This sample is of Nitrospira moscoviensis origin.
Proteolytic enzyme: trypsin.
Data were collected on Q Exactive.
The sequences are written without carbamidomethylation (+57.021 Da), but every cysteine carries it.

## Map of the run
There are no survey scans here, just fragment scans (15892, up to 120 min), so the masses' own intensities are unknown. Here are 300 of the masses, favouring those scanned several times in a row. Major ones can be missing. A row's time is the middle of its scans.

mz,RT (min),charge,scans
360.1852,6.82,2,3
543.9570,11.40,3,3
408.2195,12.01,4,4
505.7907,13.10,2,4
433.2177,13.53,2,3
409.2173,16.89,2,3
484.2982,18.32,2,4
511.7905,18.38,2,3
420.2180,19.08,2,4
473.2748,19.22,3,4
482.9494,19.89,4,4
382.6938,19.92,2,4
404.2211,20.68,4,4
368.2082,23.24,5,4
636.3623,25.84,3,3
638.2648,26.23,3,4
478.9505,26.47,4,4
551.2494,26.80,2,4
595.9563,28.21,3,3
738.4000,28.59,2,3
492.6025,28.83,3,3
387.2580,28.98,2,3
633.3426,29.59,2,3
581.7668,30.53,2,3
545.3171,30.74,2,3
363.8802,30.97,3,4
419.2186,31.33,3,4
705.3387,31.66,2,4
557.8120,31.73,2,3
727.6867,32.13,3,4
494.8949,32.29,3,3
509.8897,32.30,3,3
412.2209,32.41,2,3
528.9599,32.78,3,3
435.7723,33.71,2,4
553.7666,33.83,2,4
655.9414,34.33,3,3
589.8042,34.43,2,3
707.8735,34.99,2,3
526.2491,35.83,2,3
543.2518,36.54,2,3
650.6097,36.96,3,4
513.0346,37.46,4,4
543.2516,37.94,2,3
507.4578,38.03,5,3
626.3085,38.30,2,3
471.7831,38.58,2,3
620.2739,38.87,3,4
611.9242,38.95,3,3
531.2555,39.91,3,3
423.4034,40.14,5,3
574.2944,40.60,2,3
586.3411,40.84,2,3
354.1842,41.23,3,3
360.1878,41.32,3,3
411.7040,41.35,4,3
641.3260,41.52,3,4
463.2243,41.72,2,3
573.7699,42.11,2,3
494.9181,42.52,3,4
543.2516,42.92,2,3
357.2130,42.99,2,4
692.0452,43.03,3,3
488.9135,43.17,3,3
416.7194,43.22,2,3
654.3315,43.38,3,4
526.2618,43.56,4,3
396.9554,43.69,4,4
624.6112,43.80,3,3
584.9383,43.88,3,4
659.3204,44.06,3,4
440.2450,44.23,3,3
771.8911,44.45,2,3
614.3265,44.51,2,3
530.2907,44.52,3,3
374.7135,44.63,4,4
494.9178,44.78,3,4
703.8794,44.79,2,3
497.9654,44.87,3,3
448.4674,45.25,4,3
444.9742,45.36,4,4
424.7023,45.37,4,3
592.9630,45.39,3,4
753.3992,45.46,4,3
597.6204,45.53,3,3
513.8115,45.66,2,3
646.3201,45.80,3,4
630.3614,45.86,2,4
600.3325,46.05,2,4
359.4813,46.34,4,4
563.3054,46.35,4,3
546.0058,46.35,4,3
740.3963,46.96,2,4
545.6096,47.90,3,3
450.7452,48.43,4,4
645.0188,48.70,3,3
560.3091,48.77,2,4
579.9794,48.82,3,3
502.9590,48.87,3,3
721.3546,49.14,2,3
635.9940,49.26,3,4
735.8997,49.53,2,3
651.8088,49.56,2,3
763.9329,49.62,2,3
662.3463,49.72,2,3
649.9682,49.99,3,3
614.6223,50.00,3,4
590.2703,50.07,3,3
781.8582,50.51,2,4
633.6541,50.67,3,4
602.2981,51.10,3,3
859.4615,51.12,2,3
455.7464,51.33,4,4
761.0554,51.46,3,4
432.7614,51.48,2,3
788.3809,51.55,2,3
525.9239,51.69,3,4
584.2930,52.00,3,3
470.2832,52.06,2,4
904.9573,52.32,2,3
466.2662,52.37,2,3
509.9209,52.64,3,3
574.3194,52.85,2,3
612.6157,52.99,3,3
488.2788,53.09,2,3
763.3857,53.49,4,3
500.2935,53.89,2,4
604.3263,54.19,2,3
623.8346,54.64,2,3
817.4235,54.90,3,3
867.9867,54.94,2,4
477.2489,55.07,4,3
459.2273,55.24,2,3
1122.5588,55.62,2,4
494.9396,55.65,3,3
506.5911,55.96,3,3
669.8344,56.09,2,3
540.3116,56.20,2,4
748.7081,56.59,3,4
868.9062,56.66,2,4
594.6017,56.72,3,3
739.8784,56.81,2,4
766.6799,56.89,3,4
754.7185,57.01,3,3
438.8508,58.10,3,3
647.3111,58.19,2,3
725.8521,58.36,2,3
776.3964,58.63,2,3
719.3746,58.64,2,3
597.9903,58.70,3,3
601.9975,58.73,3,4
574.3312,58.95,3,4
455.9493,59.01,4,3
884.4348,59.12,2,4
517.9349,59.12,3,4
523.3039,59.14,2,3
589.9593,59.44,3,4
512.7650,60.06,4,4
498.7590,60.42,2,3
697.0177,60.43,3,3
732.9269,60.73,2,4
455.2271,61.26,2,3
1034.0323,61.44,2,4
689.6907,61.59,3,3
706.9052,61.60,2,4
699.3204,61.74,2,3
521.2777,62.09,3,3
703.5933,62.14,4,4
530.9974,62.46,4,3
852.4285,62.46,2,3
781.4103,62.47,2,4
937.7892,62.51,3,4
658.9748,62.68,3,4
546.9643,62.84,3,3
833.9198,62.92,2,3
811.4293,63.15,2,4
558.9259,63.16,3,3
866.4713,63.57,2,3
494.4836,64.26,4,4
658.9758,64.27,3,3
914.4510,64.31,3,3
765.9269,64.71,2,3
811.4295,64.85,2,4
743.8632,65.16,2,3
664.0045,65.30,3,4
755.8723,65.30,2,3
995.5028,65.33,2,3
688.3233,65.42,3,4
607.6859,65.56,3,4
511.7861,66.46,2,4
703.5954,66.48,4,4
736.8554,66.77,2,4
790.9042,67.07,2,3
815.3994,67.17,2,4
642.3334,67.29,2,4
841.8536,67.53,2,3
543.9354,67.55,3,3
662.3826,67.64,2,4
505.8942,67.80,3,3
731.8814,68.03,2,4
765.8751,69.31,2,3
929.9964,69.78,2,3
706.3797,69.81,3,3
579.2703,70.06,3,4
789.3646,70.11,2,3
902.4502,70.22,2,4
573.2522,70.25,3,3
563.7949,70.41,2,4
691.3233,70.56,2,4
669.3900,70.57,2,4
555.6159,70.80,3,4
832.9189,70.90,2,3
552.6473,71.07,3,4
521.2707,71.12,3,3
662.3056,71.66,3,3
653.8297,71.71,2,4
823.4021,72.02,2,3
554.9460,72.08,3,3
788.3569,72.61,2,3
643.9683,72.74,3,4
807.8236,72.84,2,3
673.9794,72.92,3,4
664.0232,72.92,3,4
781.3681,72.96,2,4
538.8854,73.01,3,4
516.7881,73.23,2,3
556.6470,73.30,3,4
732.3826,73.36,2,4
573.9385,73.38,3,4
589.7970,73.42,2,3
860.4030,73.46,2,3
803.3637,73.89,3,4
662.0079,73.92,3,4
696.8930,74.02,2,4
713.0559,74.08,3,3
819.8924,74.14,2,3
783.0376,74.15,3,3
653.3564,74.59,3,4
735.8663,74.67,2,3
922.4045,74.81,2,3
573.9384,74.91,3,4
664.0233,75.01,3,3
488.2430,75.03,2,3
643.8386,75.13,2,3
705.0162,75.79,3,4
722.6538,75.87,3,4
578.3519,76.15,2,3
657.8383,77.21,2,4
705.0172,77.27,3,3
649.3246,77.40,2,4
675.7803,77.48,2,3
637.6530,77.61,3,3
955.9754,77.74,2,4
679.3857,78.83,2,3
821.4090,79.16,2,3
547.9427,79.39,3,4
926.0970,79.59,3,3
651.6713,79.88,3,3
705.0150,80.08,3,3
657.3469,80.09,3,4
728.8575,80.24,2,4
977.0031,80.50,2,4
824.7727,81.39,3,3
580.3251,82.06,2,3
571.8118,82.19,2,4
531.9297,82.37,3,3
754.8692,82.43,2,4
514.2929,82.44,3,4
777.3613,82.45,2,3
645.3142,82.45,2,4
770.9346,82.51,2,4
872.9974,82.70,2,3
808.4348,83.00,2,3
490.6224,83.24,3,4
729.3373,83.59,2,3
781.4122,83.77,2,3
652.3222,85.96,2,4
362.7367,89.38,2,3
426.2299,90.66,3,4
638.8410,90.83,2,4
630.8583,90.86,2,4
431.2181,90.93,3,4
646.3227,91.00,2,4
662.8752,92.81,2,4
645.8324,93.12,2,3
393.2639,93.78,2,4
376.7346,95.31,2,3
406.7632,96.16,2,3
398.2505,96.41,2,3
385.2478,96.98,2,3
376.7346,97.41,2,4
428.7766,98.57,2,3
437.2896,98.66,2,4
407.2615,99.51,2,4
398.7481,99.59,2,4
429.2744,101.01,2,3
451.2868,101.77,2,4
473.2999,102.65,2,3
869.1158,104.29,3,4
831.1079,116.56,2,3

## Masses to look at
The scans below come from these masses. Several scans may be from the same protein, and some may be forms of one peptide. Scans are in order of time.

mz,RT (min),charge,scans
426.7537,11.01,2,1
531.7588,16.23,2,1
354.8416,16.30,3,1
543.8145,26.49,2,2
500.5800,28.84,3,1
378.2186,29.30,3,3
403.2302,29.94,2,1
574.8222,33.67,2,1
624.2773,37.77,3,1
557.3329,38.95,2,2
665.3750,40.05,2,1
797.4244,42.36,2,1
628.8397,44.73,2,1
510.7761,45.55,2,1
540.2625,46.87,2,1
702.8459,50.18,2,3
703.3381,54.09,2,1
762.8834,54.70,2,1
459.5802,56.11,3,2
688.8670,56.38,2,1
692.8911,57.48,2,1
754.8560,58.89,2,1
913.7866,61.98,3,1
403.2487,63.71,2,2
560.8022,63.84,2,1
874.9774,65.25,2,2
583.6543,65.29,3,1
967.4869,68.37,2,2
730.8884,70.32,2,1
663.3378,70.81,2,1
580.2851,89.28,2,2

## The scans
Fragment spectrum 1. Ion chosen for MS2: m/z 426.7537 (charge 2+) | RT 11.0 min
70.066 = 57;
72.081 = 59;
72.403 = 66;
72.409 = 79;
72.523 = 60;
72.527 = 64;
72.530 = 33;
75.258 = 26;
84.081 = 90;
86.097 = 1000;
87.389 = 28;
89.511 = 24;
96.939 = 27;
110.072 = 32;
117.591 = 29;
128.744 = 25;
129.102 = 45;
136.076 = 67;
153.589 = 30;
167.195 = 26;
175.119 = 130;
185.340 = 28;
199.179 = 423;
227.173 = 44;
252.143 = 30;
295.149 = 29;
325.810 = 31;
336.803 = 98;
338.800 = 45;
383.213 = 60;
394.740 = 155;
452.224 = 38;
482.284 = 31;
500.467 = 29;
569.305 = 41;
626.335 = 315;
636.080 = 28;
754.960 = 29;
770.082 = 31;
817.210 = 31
Proposed sequence: LIGSVAHR (very strong, 99%)
From: Putative Universal stress protein (NITMOv2_3831, A0A0K2GGY3)
Matched peaks: Imm-V 72.081, Imm-L/I 86.097, Imm-H 110.072, y1+ 175.119, a2+ 199.179, b2+ 227.173, y2-NH3+ 295.149, y3+ 383.213, y4+ 482.284, y5+ 569.305, y6+ 626.335

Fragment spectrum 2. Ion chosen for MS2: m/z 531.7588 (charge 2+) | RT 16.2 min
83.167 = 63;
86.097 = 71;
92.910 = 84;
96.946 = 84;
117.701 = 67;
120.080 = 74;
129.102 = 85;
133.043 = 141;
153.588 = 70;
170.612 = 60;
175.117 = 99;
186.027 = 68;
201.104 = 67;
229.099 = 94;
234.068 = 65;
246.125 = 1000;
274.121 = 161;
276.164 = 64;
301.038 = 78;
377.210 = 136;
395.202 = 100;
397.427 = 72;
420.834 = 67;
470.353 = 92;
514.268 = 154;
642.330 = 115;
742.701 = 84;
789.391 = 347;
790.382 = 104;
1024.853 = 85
Proposed sequence: CIFQHTTR (very strong, 99%)
From: Uncharacterized protein (NITMOv2_0589, A0A0K2G7W9)
Matched peaks: Imm-L/I 86.097, Imm-F 120.080, a1+ 133.043, y1+ 175.117, a2+ 246.125, b2+ 274.121, y2+ 276.164, y3+ 377.210, y6++ 395.202, y4+ 514.268, y5+ 642.330, y6+ 789.391

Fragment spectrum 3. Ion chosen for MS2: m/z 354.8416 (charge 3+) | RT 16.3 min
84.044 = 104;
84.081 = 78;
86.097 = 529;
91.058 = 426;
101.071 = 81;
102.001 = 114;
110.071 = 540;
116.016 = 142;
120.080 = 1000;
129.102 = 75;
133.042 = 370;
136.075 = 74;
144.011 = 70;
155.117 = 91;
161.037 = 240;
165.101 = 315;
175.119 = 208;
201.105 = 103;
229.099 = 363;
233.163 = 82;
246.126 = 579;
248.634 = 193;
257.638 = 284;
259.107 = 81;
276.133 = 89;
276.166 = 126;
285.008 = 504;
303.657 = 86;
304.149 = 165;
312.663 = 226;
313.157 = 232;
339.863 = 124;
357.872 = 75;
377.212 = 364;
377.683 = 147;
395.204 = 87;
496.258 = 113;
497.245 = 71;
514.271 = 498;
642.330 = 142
The same neutral mass as scan 2, in a different charge state and at about the same time. Shared peaks include that scan's y1+, y2+, y3+, y4+, y5+ and y6++.
Proposed sequence: CIFQHTTR (very strong, 99%)
From: Uncharacterized protein (NITMOv2_0589, A0A0K2G7W9)
Matched peaks: Imm-Q-NH3 84.044, Imm-L/I 86.097, Imm-Q 101.071, Imm-H 110.071, Imm-F 120.080, a1+ 133.042, y1+ 175.119, a2+ 246.126, y4-H2O++ 248.634, y4++ 257.638, int FQ 276.133, y2+ 276.166, y5-H2O++ 312.663, y5-NH3++ 313.157, y3+ 377.212, y6++ 395.204, y4-H2O+ 496.258, y4-NH3+ 497.245, y4+ 514.271, y5+ 642.330

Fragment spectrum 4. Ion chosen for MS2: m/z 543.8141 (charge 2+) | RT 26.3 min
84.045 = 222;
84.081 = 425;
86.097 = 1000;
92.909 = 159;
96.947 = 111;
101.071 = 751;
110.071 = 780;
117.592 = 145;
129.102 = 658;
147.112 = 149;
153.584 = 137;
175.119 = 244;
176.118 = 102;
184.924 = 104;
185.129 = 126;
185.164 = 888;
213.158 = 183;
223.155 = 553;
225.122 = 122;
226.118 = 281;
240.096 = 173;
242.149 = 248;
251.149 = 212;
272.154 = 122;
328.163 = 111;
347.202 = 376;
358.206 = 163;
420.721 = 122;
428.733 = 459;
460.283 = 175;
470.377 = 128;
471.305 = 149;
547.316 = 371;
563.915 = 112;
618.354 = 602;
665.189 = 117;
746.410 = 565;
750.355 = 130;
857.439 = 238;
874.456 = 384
Proposed sequence: VLQQASLATR (very strong, 99%)
From: Uncharacterized protein (NITMOv2_4282, A0A0K2GIG8)
Matched peaks: Imm-Q-NH3 84.045, Imm-L/I 86.097, Imm-Q 101.071, y1+ 175.119, int LA 185.129, a2+ 185.164, b2+ 213.158, int LQ 242.149, y3+ 347.202, y8-H2O++ 428.733, y4+ 460.283, y5+ 547.316, y6+ 618.354, y7+ 746.410, y8-NH3+ 857.439

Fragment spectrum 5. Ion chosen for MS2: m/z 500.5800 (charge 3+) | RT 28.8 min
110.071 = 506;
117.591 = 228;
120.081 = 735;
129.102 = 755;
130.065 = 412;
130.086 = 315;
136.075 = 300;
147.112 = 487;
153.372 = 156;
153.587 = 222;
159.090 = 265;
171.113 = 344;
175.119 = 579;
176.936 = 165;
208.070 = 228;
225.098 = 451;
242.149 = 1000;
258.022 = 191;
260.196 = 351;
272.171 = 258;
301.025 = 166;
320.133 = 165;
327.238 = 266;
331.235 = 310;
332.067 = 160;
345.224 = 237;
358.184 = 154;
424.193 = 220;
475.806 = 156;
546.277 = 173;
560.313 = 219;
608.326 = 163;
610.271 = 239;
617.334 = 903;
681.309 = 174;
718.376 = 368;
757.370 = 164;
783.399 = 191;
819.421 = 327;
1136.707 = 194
Proposed sequence: SHGAAWATTGSQGLR (very strong, 99%)
From: UDP-N-acetylmuramate--L-alanine ligase (murC, A0A0K2G878)
Matched peaks: Imm-H 110.071, Imm-W 159.090, y1+ 175.119, b2+ 225.098, y3+ 345.224, b5+ 424.193, y5+ 560.313, b6+ 610.271, y6+ 617.334, b7+ 681.309, y7+ 718.376

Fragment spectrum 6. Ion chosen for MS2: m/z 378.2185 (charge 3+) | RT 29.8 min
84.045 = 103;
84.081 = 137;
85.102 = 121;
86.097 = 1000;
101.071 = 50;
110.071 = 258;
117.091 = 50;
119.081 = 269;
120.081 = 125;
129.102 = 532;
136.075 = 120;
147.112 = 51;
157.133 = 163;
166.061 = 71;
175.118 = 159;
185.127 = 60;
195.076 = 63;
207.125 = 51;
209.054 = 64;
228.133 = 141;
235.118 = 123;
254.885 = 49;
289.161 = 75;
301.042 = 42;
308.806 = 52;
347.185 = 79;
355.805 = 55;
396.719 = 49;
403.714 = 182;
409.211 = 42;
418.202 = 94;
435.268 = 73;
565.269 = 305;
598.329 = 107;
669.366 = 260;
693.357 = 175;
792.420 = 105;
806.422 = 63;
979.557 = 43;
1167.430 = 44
Proposed sequence: IAGVVKFEGGR (very strong, 99%)
From: Large ribosomal subunit protein bL27 (rpmA, A0A0K2G8Y6)
Matched peaks: Imm-E-H2O 84.045, Imm-K-NH3 84.081, Imm-L/I 86.097, Imm-F 120.081, a2+ 157.133, y1+ 175.118, b2+ 185.127, int AGV 228.133, y3+ 289.161, y6++ 347.185, y7++ 396.719, y4+ 418.202, y5+ 565.269, y6+ 693.357
Likely also present: TQPHAYFLR (3+), giving y3+ 435.268, y4+ 598.329, y5+ 669.366, y6+ 806.422

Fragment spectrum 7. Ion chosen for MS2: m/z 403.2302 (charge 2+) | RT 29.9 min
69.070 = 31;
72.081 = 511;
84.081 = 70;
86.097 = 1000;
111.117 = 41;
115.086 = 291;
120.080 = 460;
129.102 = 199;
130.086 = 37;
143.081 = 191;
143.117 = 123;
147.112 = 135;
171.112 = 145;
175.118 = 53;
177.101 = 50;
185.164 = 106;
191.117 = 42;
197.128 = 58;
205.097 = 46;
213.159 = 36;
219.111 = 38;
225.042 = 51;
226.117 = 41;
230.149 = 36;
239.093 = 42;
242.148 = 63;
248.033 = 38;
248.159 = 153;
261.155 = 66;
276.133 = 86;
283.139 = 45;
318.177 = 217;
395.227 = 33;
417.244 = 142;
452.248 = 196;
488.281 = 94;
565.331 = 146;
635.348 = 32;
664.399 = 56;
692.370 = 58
Proposed sequence: LGFAVGNK (very strong, 99%)
From: Aminotransferase (dapL, A0A0K2G7A0)
Matched peaks: Imm-V 72.081, Imm-K-NH3 84.081, Imm-L/I 86.097, Imm-F 120.080, y1-H2O+ 129.102, y1-NH3+ 130.086, a2+ 143.117, y1+ 147.112, b2+ 171.112, int GF-CO 177.101, int FA-CO 191.117, int GF 205.097, int FA 219.111, y2+ 261.155, int GFA 276.133, b3+ 318.177, y4+ 417.244, b5+ 488.281, y6+ 635.348, y7+ 692.370
Likely also present: AAVIGFTK (2+), giving b2+ 143.081, b3+ 242.148, y2+ 248.159, y3+ 395.227, y4+ 452.248, y5+ 565.331, y6+ 664.399

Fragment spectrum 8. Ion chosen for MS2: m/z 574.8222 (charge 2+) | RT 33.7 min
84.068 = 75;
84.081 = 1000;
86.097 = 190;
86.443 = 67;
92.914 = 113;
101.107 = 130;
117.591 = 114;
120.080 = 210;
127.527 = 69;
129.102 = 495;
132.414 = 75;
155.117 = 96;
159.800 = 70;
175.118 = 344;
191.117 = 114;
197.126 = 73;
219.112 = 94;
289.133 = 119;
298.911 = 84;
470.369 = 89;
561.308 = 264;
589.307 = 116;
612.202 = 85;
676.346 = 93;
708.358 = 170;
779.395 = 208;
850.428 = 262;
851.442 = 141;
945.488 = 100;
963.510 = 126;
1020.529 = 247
Proposed sequence: KGLAAFTGVER (very strong, 99%)
From: UDP-N-acetylmuramate--L-alanine ligase (murC, A0A0K2G878)
Matched peaks: Imm-K-NH3 84.081, Imm-L/I 86.097, a1+ 101.107, Imm-F 120.080, y1+ 175.118, y6+ 708.358, y7+ 779.395, y8+ 850.428, y9-H2O+ 945.488, y9+ 963.510, y10+ 1020.529

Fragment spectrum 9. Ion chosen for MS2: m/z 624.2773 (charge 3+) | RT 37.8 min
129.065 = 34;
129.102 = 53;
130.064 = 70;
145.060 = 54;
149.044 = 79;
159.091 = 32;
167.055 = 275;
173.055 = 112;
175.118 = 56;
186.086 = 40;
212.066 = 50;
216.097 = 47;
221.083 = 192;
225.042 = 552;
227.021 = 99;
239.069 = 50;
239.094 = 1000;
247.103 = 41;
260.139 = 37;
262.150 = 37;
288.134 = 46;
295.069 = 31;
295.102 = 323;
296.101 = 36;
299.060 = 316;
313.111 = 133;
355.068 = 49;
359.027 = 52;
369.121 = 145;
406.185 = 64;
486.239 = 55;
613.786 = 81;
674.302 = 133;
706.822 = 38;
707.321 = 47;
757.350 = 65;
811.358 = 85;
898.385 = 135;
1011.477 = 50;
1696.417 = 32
Proposed sequence: DGGQTWTNLSHGMSHSR (very strong, 99%)
From: Sortilin N-terminal domain-containing protein (NITMOv2_0612, A0A0K2G7W5)
Matched peaks: a2+ 145.060, Imm-W 159.091, b2+ 173.055, y1+ 175.118, b3-H2O+ 212.066, y2+ 262.150, y7++ 406.185, y4+ 486.239, y11++ 613.786, y6+ 674.302, y12++ 706.822, y12++ isotope 707.321, y13++ 757.350, y7+ 811.358, y8+ 898.385, y9+ 1011.477

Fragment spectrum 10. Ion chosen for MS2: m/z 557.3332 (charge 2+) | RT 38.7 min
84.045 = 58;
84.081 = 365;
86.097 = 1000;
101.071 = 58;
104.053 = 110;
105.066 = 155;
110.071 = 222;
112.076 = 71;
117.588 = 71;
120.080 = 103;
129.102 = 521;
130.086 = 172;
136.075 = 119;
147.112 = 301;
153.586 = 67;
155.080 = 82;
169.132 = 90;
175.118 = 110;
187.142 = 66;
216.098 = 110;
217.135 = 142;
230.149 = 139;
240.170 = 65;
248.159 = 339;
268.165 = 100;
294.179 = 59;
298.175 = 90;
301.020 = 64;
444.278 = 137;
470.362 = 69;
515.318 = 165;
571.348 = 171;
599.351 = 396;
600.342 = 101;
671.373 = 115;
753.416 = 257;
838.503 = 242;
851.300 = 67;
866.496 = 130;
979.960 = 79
Proposed sequence: RDTLIPGLTK (strong, 90%)
From: Aminotransferase (dapL, A0A0K2G7A0)
Matched peaks: Imm-K-NH3 84.081, Imm-L/I 86.097, y1-H2O+ 129.102, y1-NH3+ 130.086, y1+ 147.112, int PG 155.080, y2-H2O+ 230.149, y2+ 248.159, int IPG 268.165, y5+ 515.318, b5+ 599.351, b7+ 753.416, b8+ 866.496

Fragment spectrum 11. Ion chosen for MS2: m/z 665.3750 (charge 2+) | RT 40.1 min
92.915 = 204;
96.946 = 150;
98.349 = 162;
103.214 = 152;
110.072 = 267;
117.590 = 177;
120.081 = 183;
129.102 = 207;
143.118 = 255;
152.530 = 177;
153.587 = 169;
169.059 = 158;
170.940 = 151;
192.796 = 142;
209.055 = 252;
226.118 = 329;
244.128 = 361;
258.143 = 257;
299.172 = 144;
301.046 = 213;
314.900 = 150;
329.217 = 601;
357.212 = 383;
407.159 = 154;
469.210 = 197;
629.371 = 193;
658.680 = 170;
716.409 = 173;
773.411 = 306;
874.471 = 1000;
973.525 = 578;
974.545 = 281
Proposed sequence: VSGIVTGSGAAIAAR (strong, 90%)
From: tRNA uridine 5-carboxymethylaminomethyl modification enzyme MnmG (gidA, A0A0K2G6X5)
Matched peaks: b3-H2O+ 226.118, b3+ 244.128, int SGI 258.143, a4+ 329.217, b4+ 357.212, y7+ 629.371, y8+ 716.409, y10+ 874.471

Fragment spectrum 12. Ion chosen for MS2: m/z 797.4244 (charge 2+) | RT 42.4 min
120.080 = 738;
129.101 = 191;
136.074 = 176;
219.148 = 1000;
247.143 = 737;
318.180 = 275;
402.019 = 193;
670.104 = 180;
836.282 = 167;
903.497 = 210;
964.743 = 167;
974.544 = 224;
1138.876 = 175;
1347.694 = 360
Proposed sequence: FVASGGTASLDEAIKK (strong, 90%)
From: Pyruvate:ferredoxin oxidoreductase gamma subunit (porC, A0A0K2G9G6)
Matched peaks: Imm-F 120.080, y1-H2O+ 129.101, a2+ 219.148, b2+ 247.143, b3+ 318.180, y8+ 903.497, y9+ 974.544, y14+ 1347.694

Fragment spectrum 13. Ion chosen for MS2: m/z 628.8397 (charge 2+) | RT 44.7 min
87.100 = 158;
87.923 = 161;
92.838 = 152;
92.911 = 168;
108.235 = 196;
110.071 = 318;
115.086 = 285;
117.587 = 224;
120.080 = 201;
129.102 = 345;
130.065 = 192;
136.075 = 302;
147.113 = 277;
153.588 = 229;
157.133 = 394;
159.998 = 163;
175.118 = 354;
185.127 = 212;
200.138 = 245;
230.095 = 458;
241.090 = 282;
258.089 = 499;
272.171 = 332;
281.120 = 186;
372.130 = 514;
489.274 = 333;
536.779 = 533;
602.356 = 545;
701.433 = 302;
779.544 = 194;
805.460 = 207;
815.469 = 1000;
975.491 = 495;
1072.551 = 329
Proposed sequence: IAPCNVLISNR (very strong, 99%)
From: Putative Universal stress protein UspA (Modular protein) (NITMOv2_0498, A0A0K2G7V8)
Matched peaks: a2+ 157.133, y1+ 175.118, b2+ 185.127, int PC-CO 230.095, int PC 258.089, int PCN 372.130, y4+ 489.274, y9++ 536.779, y5+ 602.356, y6+ 701.433, y7+ 815.469, y8+ 975.491, y9+ 1072.551

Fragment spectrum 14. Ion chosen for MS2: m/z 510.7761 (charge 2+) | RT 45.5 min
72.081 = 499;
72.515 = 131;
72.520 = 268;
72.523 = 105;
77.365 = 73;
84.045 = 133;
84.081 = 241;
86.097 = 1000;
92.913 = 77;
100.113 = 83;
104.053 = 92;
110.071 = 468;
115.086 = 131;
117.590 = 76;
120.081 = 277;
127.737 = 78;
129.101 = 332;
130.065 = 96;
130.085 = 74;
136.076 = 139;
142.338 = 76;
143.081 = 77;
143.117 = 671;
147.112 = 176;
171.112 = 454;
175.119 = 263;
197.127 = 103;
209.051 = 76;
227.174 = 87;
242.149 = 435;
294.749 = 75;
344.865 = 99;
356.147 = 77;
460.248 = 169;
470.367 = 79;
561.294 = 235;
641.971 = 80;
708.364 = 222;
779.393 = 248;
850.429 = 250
Compared with scan 8, the neutral mass is about 128.09 Da lighter. Shared peaks include that scan's y1+, y6+, y7+ and y8+.
Proposed sequence: GLAAFTGVER (very strong, 99%)
From: UDP-N-acetylmuramate--L-alanine ligase (murC, A0A0K2G878)
Matched peaks: Imm-V 72.081, Imm-L/I 86.097, int AA-CO 115.086, Imm-F 120.081, int AA 143.081, a2+ 143.117, b2+ 171.112, y1+ 175.119, b3+ 242.149, b5+ 460.248, b6+ 561.294, y6+ 708.364, y7+ 779.393, y8+ 850.429

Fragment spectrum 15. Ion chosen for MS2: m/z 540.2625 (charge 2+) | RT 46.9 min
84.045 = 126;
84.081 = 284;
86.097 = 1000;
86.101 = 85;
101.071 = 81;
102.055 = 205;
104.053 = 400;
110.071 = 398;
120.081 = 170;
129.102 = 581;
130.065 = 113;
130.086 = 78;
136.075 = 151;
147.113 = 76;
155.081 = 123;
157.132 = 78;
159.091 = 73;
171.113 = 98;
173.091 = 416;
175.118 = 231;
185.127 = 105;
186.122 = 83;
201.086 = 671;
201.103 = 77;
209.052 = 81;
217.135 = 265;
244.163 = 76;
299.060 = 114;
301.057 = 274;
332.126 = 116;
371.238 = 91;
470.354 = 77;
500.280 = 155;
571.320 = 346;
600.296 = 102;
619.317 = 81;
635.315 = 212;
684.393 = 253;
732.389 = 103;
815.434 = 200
Proposed sequence: AEMLAELM(ox)R (strong, 95%)
From: UDP-N-acetylmuramate--L-alanine ligase (murC, A0A0K2G878)
Matched peaks: Imm-E-H2O 84.045, Imm-L/I 86.097, Imm-E 102.055, Imm-M 104.053, a2+ 173.091, y1+ 175.118, b2+ 201.086, b3+ 332.126, y3-CH4SO+ 371.238, y4-CH4SO+ 500.280, y5-CH4SO+ 571.320, y5+ 635.315

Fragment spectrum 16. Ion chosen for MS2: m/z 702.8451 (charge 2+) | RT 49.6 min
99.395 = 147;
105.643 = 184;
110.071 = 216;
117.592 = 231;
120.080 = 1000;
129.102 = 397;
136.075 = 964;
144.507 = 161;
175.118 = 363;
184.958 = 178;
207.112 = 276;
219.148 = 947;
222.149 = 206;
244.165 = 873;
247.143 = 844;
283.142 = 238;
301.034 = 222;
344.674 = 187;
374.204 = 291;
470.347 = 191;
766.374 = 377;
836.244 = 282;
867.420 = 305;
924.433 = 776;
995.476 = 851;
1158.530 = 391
Proposed sequence: VFYAGTNGSGLYR (strong, 90%)
From: Sortilin N-terminal domain-containing protein (NITMOv2_0612, A0A0K2G7W5)
Matched peaks: Imm-F 120.080, Imm-Y 136.075, y1+ 175.118, a2+ 219.148, b2+ 247.143, y7+ 766.374, y8+ 867.420, y9+ 924.433, y10+ 995.476, y11+ 1158.530

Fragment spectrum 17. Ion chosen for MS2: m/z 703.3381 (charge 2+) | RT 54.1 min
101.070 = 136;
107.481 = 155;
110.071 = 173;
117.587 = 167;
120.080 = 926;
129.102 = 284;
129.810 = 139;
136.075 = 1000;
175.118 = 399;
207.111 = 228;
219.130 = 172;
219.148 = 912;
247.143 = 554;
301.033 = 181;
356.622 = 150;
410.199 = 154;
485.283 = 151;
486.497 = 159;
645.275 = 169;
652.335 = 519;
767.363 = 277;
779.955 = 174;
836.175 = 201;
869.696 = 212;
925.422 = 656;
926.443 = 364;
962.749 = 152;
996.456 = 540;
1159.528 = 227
Relative to scan 16, this peptide measures about 0.99 Da heavier. Recurring here: scan 16's b2+ and y1+. Moved by the same mass: that scan's y7+ to 767.363, y9+ to 925.422, y10+ to 996.456, y11+ to 1159.528.
Proposed sequence: VFYAGTN(deam)GSGLYR (very strong, 99%)
From: Sortilin N-terminal domain-containing protein (NITMOv2_0612, A0A0K2G7W5)
Matched peaks: Imm-F 120.080, Imm-Y 136.075, y1+ 175.118, a2+ 219.148, b2+ 247.143, b3+ 410.199, y6+ 652.335, y7+ 767.363, y9+ 925.422, y10+ 996.456, y11+ 1159.528

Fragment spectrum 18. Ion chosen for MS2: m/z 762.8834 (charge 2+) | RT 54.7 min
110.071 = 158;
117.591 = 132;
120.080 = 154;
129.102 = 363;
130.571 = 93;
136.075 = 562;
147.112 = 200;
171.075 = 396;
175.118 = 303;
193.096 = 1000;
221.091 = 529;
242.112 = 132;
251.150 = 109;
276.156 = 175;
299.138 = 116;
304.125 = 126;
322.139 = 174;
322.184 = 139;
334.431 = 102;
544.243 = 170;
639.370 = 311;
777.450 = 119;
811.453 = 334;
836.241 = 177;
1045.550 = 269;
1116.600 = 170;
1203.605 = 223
Proposed sequence: GYTSASFTAHLLEK (very strong, 99%)
From: Aminotransferase (dapL, A0A0K2G7A0)
Matched peaks: Imm-H 110.071, Imm-F 120.080, y1-H2O+ 129.102, Imm-Y 136.075, y1+ 147.112, a2+ 193.096, b2+ 221.091, int HL 251.150, y2+ 276.156, b3-H2O+ 304.125, b3+ 322.139, int AHL 322.184, y10+ 1116.600

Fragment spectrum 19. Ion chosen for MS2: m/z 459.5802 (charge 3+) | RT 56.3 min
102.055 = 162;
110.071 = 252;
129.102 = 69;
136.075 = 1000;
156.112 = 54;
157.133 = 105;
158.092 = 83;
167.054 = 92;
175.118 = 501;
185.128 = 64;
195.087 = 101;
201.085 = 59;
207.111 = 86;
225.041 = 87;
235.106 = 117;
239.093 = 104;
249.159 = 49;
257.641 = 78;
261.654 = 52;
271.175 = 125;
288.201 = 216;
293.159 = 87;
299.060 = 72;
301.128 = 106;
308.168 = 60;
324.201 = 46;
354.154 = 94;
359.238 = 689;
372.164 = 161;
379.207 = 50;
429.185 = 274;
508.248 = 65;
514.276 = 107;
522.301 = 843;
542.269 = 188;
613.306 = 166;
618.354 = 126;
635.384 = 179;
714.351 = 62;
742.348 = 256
Proposed sequence: AYHGIAELYAIR (very strong, 99%)
From: Uncharacterized protein (NITMOv2_4861, A0A0K2GK44)
Matched peaks: Imm-E 102.055, Imm-H 110.071, Imm-Y 136.075, int IA-CO 157.133, y1-NH3+ 158.092, y1+ 175.118, int IA 185.128, int HG 195.087, int AE 201.085, a2+ 207.111, b2+ 235.106, y4++ 261.654, y2-NH3+ 271.175, y2+ 288.201, int YH 301.128, int HGI 308.168, b3-H2O+ 354.154, y3+ 359.238, b3+ 372.164, int HGIA 379.207, b4+ 429.185, a5+ 514.276, y4+ 522.301, b5+ 542.269, b6+ 613.306, y5-NH3+ 618.354, y5+ 635.384, a7+ 714.351, b7+ 742.348

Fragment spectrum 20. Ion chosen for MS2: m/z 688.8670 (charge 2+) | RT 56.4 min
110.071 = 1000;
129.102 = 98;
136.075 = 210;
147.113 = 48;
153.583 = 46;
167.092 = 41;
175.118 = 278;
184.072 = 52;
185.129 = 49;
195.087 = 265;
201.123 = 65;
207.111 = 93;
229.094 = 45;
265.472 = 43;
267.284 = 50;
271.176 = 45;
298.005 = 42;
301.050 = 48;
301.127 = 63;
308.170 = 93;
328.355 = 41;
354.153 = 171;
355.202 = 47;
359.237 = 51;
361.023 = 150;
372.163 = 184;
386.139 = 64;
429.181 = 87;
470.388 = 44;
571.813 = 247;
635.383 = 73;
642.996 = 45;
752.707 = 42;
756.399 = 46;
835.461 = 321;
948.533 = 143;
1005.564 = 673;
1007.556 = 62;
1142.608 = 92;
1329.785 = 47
The same neutral mass as scan 19, in a different charge state and at about the same time. The peaks in common include scan 19's b3+, b4+, y1+, y3+ and y5+.
Proposed sequence: AYHGIAELYAIR (very strong, 99%)
From: Uncharacterized protein (NITMOv2_4861, A0A0K2GK44)
Matched peaks: Imm-H 110.071, Imm-Y 136.075, int HG-CO 167.092, y1+ 175.118, int IA 185.129, int HG 195.087, a2+ 207.111, y2-NH3+ 271.176, int YH 301.127, int HGI 308.170, b3-H2O+ 354.153, y3+ 359.237, b3+ 372.163, b4+ 429.181, y10++ 571.813, y5+ 635.383, y7+ 835.461, y8+ 948.533, y9+ 1005.564, y10+ 1142.608

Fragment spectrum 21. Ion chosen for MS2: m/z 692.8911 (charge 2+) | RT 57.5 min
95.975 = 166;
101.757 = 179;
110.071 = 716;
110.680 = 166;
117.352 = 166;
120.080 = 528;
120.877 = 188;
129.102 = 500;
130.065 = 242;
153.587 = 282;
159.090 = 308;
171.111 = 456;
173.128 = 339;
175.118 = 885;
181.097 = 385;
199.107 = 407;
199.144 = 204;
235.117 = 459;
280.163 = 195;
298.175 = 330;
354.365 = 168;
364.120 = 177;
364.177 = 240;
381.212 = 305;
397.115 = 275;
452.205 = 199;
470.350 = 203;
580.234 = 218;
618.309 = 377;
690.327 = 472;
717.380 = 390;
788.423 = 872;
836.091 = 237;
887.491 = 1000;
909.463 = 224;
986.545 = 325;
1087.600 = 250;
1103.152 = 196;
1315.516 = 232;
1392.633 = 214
Proposed sequence: LSPTVVAVTNLDR (very strong, 99%)
From: UDP-N-acetylmuramate--L-alanine ligase (murC, A0A0K2G878)
Matched peaks: a2+ 173.128, y1+ 175.118, b3-H2O+ 280.163, b3+ 298.175, b4-H2O+ 381.212, y5+ 618.309, y6+ 717.380, y7+ 788.423, y8+ 887.491, y9+ 986.545, y10+ 1087.600

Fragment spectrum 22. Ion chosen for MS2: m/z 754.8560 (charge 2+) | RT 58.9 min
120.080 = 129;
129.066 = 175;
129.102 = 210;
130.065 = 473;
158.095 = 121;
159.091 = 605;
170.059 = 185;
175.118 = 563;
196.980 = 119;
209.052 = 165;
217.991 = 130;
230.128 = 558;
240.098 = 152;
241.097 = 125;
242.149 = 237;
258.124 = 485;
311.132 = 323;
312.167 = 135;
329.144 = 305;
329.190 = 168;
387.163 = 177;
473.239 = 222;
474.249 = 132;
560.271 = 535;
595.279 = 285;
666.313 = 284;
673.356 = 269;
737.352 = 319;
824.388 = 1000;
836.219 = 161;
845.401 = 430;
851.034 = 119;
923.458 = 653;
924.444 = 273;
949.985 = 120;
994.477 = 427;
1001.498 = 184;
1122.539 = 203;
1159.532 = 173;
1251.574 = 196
Proposed sequence: WAEQAVSAAGFTDR (very strong, 99%)
From: Methyltransferase domain-containing protein (NITMOv2_1081, A0A0K2GAA0)
Matched peaks: Imm-F 120.080, int AG 129.066, y1-NH3+ 158.095, Imm-W 159.091, y1+ 175.118, a2+ 230.128, b2+ 258.124, int AEQ-H2O 311.132, int AEQ 329.144, b3+ 387.163, y5+ 595.279, y6+ 666.313, y7+ 737.352, y8+ 824.388, y9+ 923.458, y10+ 994.477, y11+ 1122.539, y12+ 1251.574

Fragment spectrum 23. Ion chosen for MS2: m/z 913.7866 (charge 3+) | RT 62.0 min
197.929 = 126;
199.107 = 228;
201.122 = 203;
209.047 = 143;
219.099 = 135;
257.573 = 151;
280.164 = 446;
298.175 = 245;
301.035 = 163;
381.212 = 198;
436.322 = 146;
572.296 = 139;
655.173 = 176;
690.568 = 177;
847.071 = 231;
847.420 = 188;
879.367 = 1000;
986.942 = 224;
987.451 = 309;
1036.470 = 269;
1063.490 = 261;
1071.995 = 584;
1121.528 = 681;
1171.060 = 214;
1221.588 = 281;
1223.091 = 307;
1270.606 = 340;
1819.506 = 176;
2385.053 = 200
Proposed sequence: LSPTVVAVTNLDREHLDHYGSMER (strong, 90%)
From: UDP-N-acetylmuramate--L-alanine ligase (murC, A0A0K2G878)
Matched peaks: int PT 199.107, b2+ 201.122, b3-H2O+ 280.164, b3+ 298.175, b4-H2O+ 381.212, y22+++ 847.071, y7+ 879.367, y16++ 986.942, y16++ isotope 987.451, y17++ 1036.470, y18-NH3++ 1063.490, y18++ 1071.995, y19++ 1121.528, y20++ 1171.060, y21++ 1221.588

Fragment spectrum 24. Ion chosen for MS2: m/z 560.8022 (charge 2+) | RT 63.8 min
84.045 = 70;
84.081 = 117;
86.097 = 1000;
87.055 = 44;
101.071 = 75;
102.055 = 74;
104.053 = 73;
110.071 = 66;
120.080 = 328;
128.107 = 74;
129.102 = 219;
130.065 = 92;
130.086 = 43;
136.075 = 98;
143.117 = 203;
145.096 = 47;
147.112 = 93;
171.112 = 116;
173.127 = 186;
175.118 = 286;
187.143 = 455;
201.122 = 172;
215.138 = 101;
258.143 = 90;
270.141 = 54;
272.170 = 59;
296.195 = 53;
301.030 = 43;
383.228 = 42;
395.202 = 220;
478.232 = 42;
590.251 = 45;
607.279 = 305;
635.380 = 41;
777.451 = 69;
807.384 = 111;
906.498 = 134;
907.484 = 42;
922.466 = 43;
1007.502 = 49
Proposed sequence: LSLSLPDGYR (very strong, 99%)
From: SAM-dependent methyltransferase (NITMOv2_0544, A0A0K2G7S4)
Matched peaks: Imm-L/I 86.097, Imm-Y 136.075, a2+ 173.127, y1+ 175.118, b2+ 201.122, b3-H2O+ 296.195, b4-H2O+ 383.228, y3+ 395.202, y5-NH3+ 590.251, y5+ 607.279, y7+ 807.384, y9+ 1007.502

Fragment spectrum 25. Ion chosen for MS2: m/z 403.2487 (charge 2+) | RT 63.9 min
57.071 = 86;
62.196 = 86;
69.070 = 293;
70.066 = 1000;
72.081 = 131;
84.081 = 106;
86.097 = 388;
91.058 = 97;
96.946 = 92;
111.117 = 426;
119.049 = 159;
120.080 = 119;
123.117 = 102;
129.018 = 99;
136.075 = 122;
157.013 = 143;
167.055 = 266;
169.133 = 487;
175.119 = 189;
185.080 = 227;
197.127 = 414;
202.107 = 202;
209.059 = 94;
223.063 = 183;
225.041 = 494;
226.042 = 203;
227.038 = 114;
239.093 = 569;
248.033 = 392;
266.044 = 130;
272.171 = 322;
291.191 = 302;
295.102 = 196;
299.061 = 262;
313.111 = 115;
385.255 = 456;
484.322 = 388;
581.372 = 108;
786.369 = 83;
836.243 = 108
Proposed sequence: (pyro)-QIPVIPR (very strong, 99%)
From: UDP-N-acetylmuramate--L-alanine ligase (murC, A0A0K2G878)
Matched peaks: Imm-P 70.066, Imm-V 72.081, Imm-L/I 86.097, y1+ 175.119, a2+ 197.127, y2+ 272.171, y5++ 291.191, y3+ 385.255, y4+ 484.322, y5+ 581.372

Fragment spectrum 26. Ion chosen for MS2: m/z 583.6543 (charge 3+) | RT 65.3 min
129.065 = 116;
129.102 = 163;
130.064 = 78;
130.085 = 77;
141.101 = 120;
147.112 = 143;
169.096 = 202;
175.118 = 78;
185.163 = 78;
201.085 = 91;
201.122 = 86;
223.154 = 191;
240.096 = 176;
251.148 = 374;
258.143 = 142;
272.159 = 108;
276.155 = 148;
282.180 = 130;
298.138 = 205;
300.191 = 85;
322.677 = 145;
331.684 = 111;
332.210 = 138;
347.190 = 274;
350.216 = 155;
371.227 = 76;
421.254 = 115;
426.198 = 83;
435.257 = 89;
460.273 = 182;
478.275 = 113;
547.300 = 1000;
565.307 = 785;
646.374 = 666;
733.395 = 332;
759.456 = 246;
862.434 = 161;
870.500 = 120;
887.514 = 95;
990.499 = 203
Proposed sequence: HLVAGSPAEQIVSLAEK (very strong, 99%)
From: Putative Universal stress protein (NITMOv2_3831, A0A0K2GGY3)
Matched peaks: int AG 129.065, y1-H2O+ 129.102, y1-NH3+ 130.085, int PA-CO 141.101, y1+ 147.112, int PA 169.096, int AE 201.085, int SL 201.122, a2+ 223.154, b2+ 251.148, y2-H2O+ 258.143, int SLA 272.159, y2+ 276.155, int IVS-H2O 282.180, int PAE 298.138, int IVS 300.191, b7-H2O++ 322.677, b7++ 331.684, b3-H2O+ 332.210, y3+ 347.190, b3+ 350.216, y7-H2O++ 371.227, b4+ 421.254, int PAEQ 426.198, y8-H2O++ 435.257, y4+ 460.273, b5+ 478.275, y5+ 547.300, b6+ 565.307, y6+ 646.374, b8+ 733.395, y7+ 759.456, b9+ 862.434, y8+ 887.514, b10+ 990.499

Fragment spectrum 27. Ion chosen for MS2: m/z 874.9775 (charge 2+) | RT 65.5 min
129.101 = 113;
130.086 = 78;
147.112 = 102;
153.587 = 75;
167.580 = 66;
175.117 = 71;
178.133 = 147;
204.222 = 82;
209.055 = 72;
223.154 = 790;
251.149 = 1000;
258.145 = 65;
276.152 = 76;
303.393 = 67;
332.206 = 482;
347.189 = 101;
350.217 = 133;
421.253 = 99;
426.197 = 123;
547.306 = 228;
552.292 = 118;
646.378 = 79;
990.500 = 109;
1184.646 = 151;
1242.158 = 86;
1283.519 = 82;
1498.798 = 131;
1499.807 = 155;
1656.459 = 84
Same neutral mass as scan 26, in a different charge state and at about the same time. Shared peaks include scan 26's b3+, b4+, b10+, y1+, y2+, y3+, y5+ and y6+.
Proposed sequence: HLVAGSPAEQIVSLAEK (very strong, 99%)
From: Putative Universal stress protein (NITMOv2_3831, A0A0K2GGY3)
Matched peaks: y1-H2O+ 129.101, y1-NH3+ 130.086, y1+ 147.112, a2+ 223.154, b2+ 251.149, y2-H2O+ 258.145, y2+ 276.152, b3-H2O+ 332.206, y3+ 347.189, b3+ 350.217, b4+ 421.253, int PAEQ 426.197, y5+ 547.306, b11++ 552.292, y6+ 646.378, b10+ 990.500, y11+ 1184.646, y15+ 1498.798, y15+ isotope 1499.807

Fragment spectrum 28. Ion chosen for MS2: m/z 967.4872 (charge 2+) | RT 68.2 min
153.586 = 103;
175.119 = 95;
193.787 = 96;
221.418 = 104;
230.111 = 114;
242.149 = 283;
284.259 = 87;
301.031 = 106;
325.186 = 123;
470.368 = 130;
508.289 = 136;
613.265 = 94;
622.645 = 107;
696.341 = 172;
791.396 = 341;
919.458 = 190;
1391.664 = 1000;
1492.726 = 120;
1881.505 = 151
Proposed sequence: AGIVTTPGNGFGAPGEGYIR (strong, 90%)
From: Aminotransferase (dapL, A0A0K2G7A0)
Matched peaks: y1+ 175.119, b3+ 242.149, y4+ 508.289, y14++ 696.341, y7+ 791.396, y9+ 919.458, y14+ 1391.664, y15+ 1492.726

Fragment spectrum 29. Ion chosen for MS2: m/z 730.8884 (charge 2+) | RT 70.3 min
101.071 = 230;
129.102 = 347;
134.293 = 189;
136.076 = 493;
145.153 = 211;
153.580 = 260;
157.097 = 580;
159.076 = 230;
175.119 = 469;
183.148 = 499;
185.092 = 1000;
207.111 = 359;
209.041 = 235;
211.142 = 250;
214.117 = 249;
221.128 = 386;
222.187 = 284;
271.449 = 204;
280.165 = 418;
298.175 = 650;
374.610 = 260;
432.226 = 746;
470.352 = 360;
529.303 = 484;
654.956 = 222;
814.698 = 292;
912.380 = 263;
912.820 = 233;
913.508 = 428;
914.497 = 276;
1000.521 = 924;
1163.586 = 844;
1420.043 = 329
Proposed sequence: SPLYSGVIDSIGPR (strong, 90%)
From: tRNA uridine 5-carboxymethylaminomethyl modification enzyme MnmG (gidA, A0A0K2G6X5)
Matched peaks: Imm-Y 136.076, a2+ 157.097, y1+ 175.119, int PL-CO 183.148, b2+ 185.092, int PL 211.142, b3-H2O+ 280.165, b3+ 298.175, y5+ 529.303, y9+ 913.508

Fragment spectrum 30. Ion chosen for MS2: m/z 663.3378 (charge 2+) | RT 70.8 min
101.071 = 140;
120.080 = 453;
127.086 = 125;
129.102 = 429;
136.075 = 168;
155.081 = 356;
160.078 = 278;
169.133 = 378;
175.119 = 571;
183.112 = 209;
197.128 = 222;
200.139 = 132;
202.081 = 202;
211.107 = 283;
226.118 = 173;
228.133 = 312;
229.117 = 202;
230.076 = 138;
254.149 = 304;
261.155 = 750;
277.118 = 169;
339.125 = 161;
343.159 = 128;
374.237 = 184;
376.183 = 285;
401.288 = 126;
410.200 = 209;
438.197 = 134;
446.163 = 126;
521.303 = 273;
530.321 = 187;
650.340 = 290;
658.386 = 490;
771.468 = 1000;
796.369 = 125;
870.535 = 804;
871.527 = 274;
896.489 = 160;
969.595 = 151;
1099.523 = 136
Proposed sequence: INDSFVEFINK (very strong, 99%)
From: UDP-N-acetylmuramate--L-alanine ligase (murC, A0A0K2G878)
Matched peaks: Imm-F 120.080, y1-H2O+ 129.102, a2+ 200.139, b2-NH3+ 211.107, b2+ 228.133, y2+ 261.155, b3+ 343.159, y3+ 374.237, int FVE 376.183, y4+ 521.303, y5+ 650.340, y7+ 896.489

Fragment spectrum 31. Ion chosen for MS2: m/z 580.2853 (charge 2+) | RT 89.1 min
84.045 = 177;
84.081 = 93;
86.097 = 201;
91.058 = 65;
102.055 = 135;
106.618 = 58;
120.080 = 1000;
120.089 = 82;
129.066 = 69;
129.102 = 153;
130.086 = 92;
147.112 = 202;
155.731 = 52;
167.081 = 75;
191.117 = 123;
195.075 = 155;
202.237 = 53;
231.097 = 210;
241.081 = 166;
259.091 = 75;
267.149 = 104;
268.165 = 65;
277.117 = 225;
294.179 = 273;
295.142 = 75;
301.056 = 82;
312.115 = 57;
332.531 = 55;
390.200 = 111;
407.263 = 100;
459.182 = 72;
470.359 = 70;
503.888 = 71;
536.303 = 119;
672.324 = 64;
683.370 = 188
Proposed sequence: EEAFFELFK (very strong, 99%)
From: Phosphate transport regulator (NITMOv2_0712, A0A0K2G864)
Matched peaks: Imm-E-H2O 84.045, Imm-K-NH3 84.081, Imm-L/I 86.097, a1+ 102.055, Imm-F 120.080, y1-H2O+ 129.102, y1-NH3+ 130.086, y1+ 147.112, a2+ 231.097, b2-H2O+ 241.081, b2+ 259.091, int FF-CO 267.149, int FE 277.117, y2+ 294.179, int FF 295.142, b3-H2O+ 312.115, int FEL 390.200, y3+ 407.263, b4-H2O+ 459.182, y4+ 536.303, y5+ 683.370

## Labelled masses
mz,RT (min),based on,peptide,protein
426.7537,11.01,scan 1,LIGSVAHR,Putative Universal stress protein (A0A0K2GGY3)
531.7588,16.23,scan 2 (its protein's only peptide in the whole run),CIFQHTTR,Uncharacterized protein (A0A0K2G7W9) (rests on one peptide)
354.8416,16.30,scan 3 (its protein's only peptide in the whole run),CIFQHTTR,Uncharacterized protein (A0A0K2G7W9) (rests on one peptide)
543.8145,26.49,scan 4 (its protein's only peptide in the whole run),VLQQASLATR,Uncharacterized protein (A0A0K2GIG8) (rests on one peptide)
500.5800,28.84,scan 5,SHGAAWATTGSQGLR,murC
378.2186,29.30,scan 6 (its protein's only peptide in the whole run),IAGVVKFEGGR,rpmA (rests on one peptide)
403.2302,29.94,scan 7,LGFAVGNK,dapL
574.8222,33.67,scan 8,KGLAAFTGVER,murC
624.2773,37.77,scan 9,DGGQTWTNLSHGMSHSR,Sortilin N-terminal domain-containing protein (A0A0K2G7W5)
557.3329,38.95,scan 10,RDTLIPGLTK,dapL
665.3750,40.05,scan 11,VSGIVTGSGAAIAAR,gidA
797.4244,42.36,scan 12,FVASGGTASLDEAIKK,porC
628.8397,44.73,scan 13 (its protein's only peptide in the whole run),IAPCNVLISNR,Putative Universal stress protein UspA (Modular protein) (A0A0K2G7V8) (rests on one peptide)
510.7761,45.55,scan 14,GLAAFTGVER,murC
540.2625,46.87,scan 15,AEMLAELM(ox)R,murC
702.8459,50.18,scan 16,VFYAGTNGSGLYR,Sortilin N-terminal domain-containing protein (A0A0K2G7W5)
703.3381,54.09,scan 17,VFYAGTN(deam)GSGLYR,Sortilin N-terminal domain-containing protein (A0A0K2G7W5)
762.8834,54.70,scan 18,GYTSASFTAHLLEK,dapL
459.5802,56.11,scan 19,AYHGIAELYAIR,Uncharacterized protein (A0A0K2GK44)
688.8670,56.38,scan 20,AYHGIAELYAIR,Uncharacterized protein (A0A0K2GK44)
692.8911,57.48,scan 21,LSPTVVAVTNLDR,murC
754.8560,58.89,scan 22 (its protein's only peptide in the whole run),WAEQAVSAAGFTDR,Methyltransferase domain-containing protein (A0A0K2GAA0) (rests on one peptide)
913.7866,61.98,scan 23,LSPTVVAVTNLDREHLDHYGSMER,murC
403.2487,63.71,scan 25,(pyro)-QIPVIPR,murC
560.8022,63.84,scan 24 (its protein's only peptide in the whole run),LSLSLPDGYR,SAM-dependent methyltransferase (A0A0K2G7S4) (rests on one peptide)
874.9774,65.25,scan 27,HLVAGSPAEQIVSLAEK,Putative Universal stress protein (A0A0K2GGY3)
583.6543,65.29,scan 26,HLVAGSPAEQIVSLAEK,Putative Universal stress protein (A0A0K2GGY3)
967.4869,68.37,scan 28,AGIVTTPGNGFGAPGEGYIR,dapL
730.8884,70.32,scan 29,SPLYSGVIDSIGPR,gidA
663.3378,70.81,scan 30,INDSFVEFINK,murC
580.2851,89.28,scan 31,EEAFFELFK,Phosphate transport regulator (A0A0K2G864)

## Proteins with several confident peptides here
- Scans 1, 26 and 27: 2 peptides of Putative Universal stress protein (NITMOv2_3831, A0A0K2GGY3). These scans cover residues 86-102 and 122-129 of its 287 residues.
- Scans 5, 8, 14, 15, 21, 23, 25 and 30: 8 peptides of UDP-N-acetylmuramate--L-alanine ligase (murC, A0A0K2G878). These scans cover residues 19-33, 124-139, 207-241 and 341-351 of its 499 residues.
- Scans 7, 10, 18 and 28: 4 peptides of Aminotransferase (dapL, A0A0K2G7A0). These scans cover residues 252-259, 306-315 and 336-369 of its 391 residues.
- Scans 9, 16 and 17: 2 peptides of Sortilin N-terminal domain-containing protein (NITMOv2_0612, A0A0K2G7W5). These scans cover residues 49-65 and 308-320 of its 338 residues.
- Scans 11 and 29: 2 peptides of tRNA uridine 5-carboxymethylaminomethyl modification enzyme MnmG (gidA, A0A0K2G6X5). These scans cover residues 133-147 and 259-272 of its 624 residues.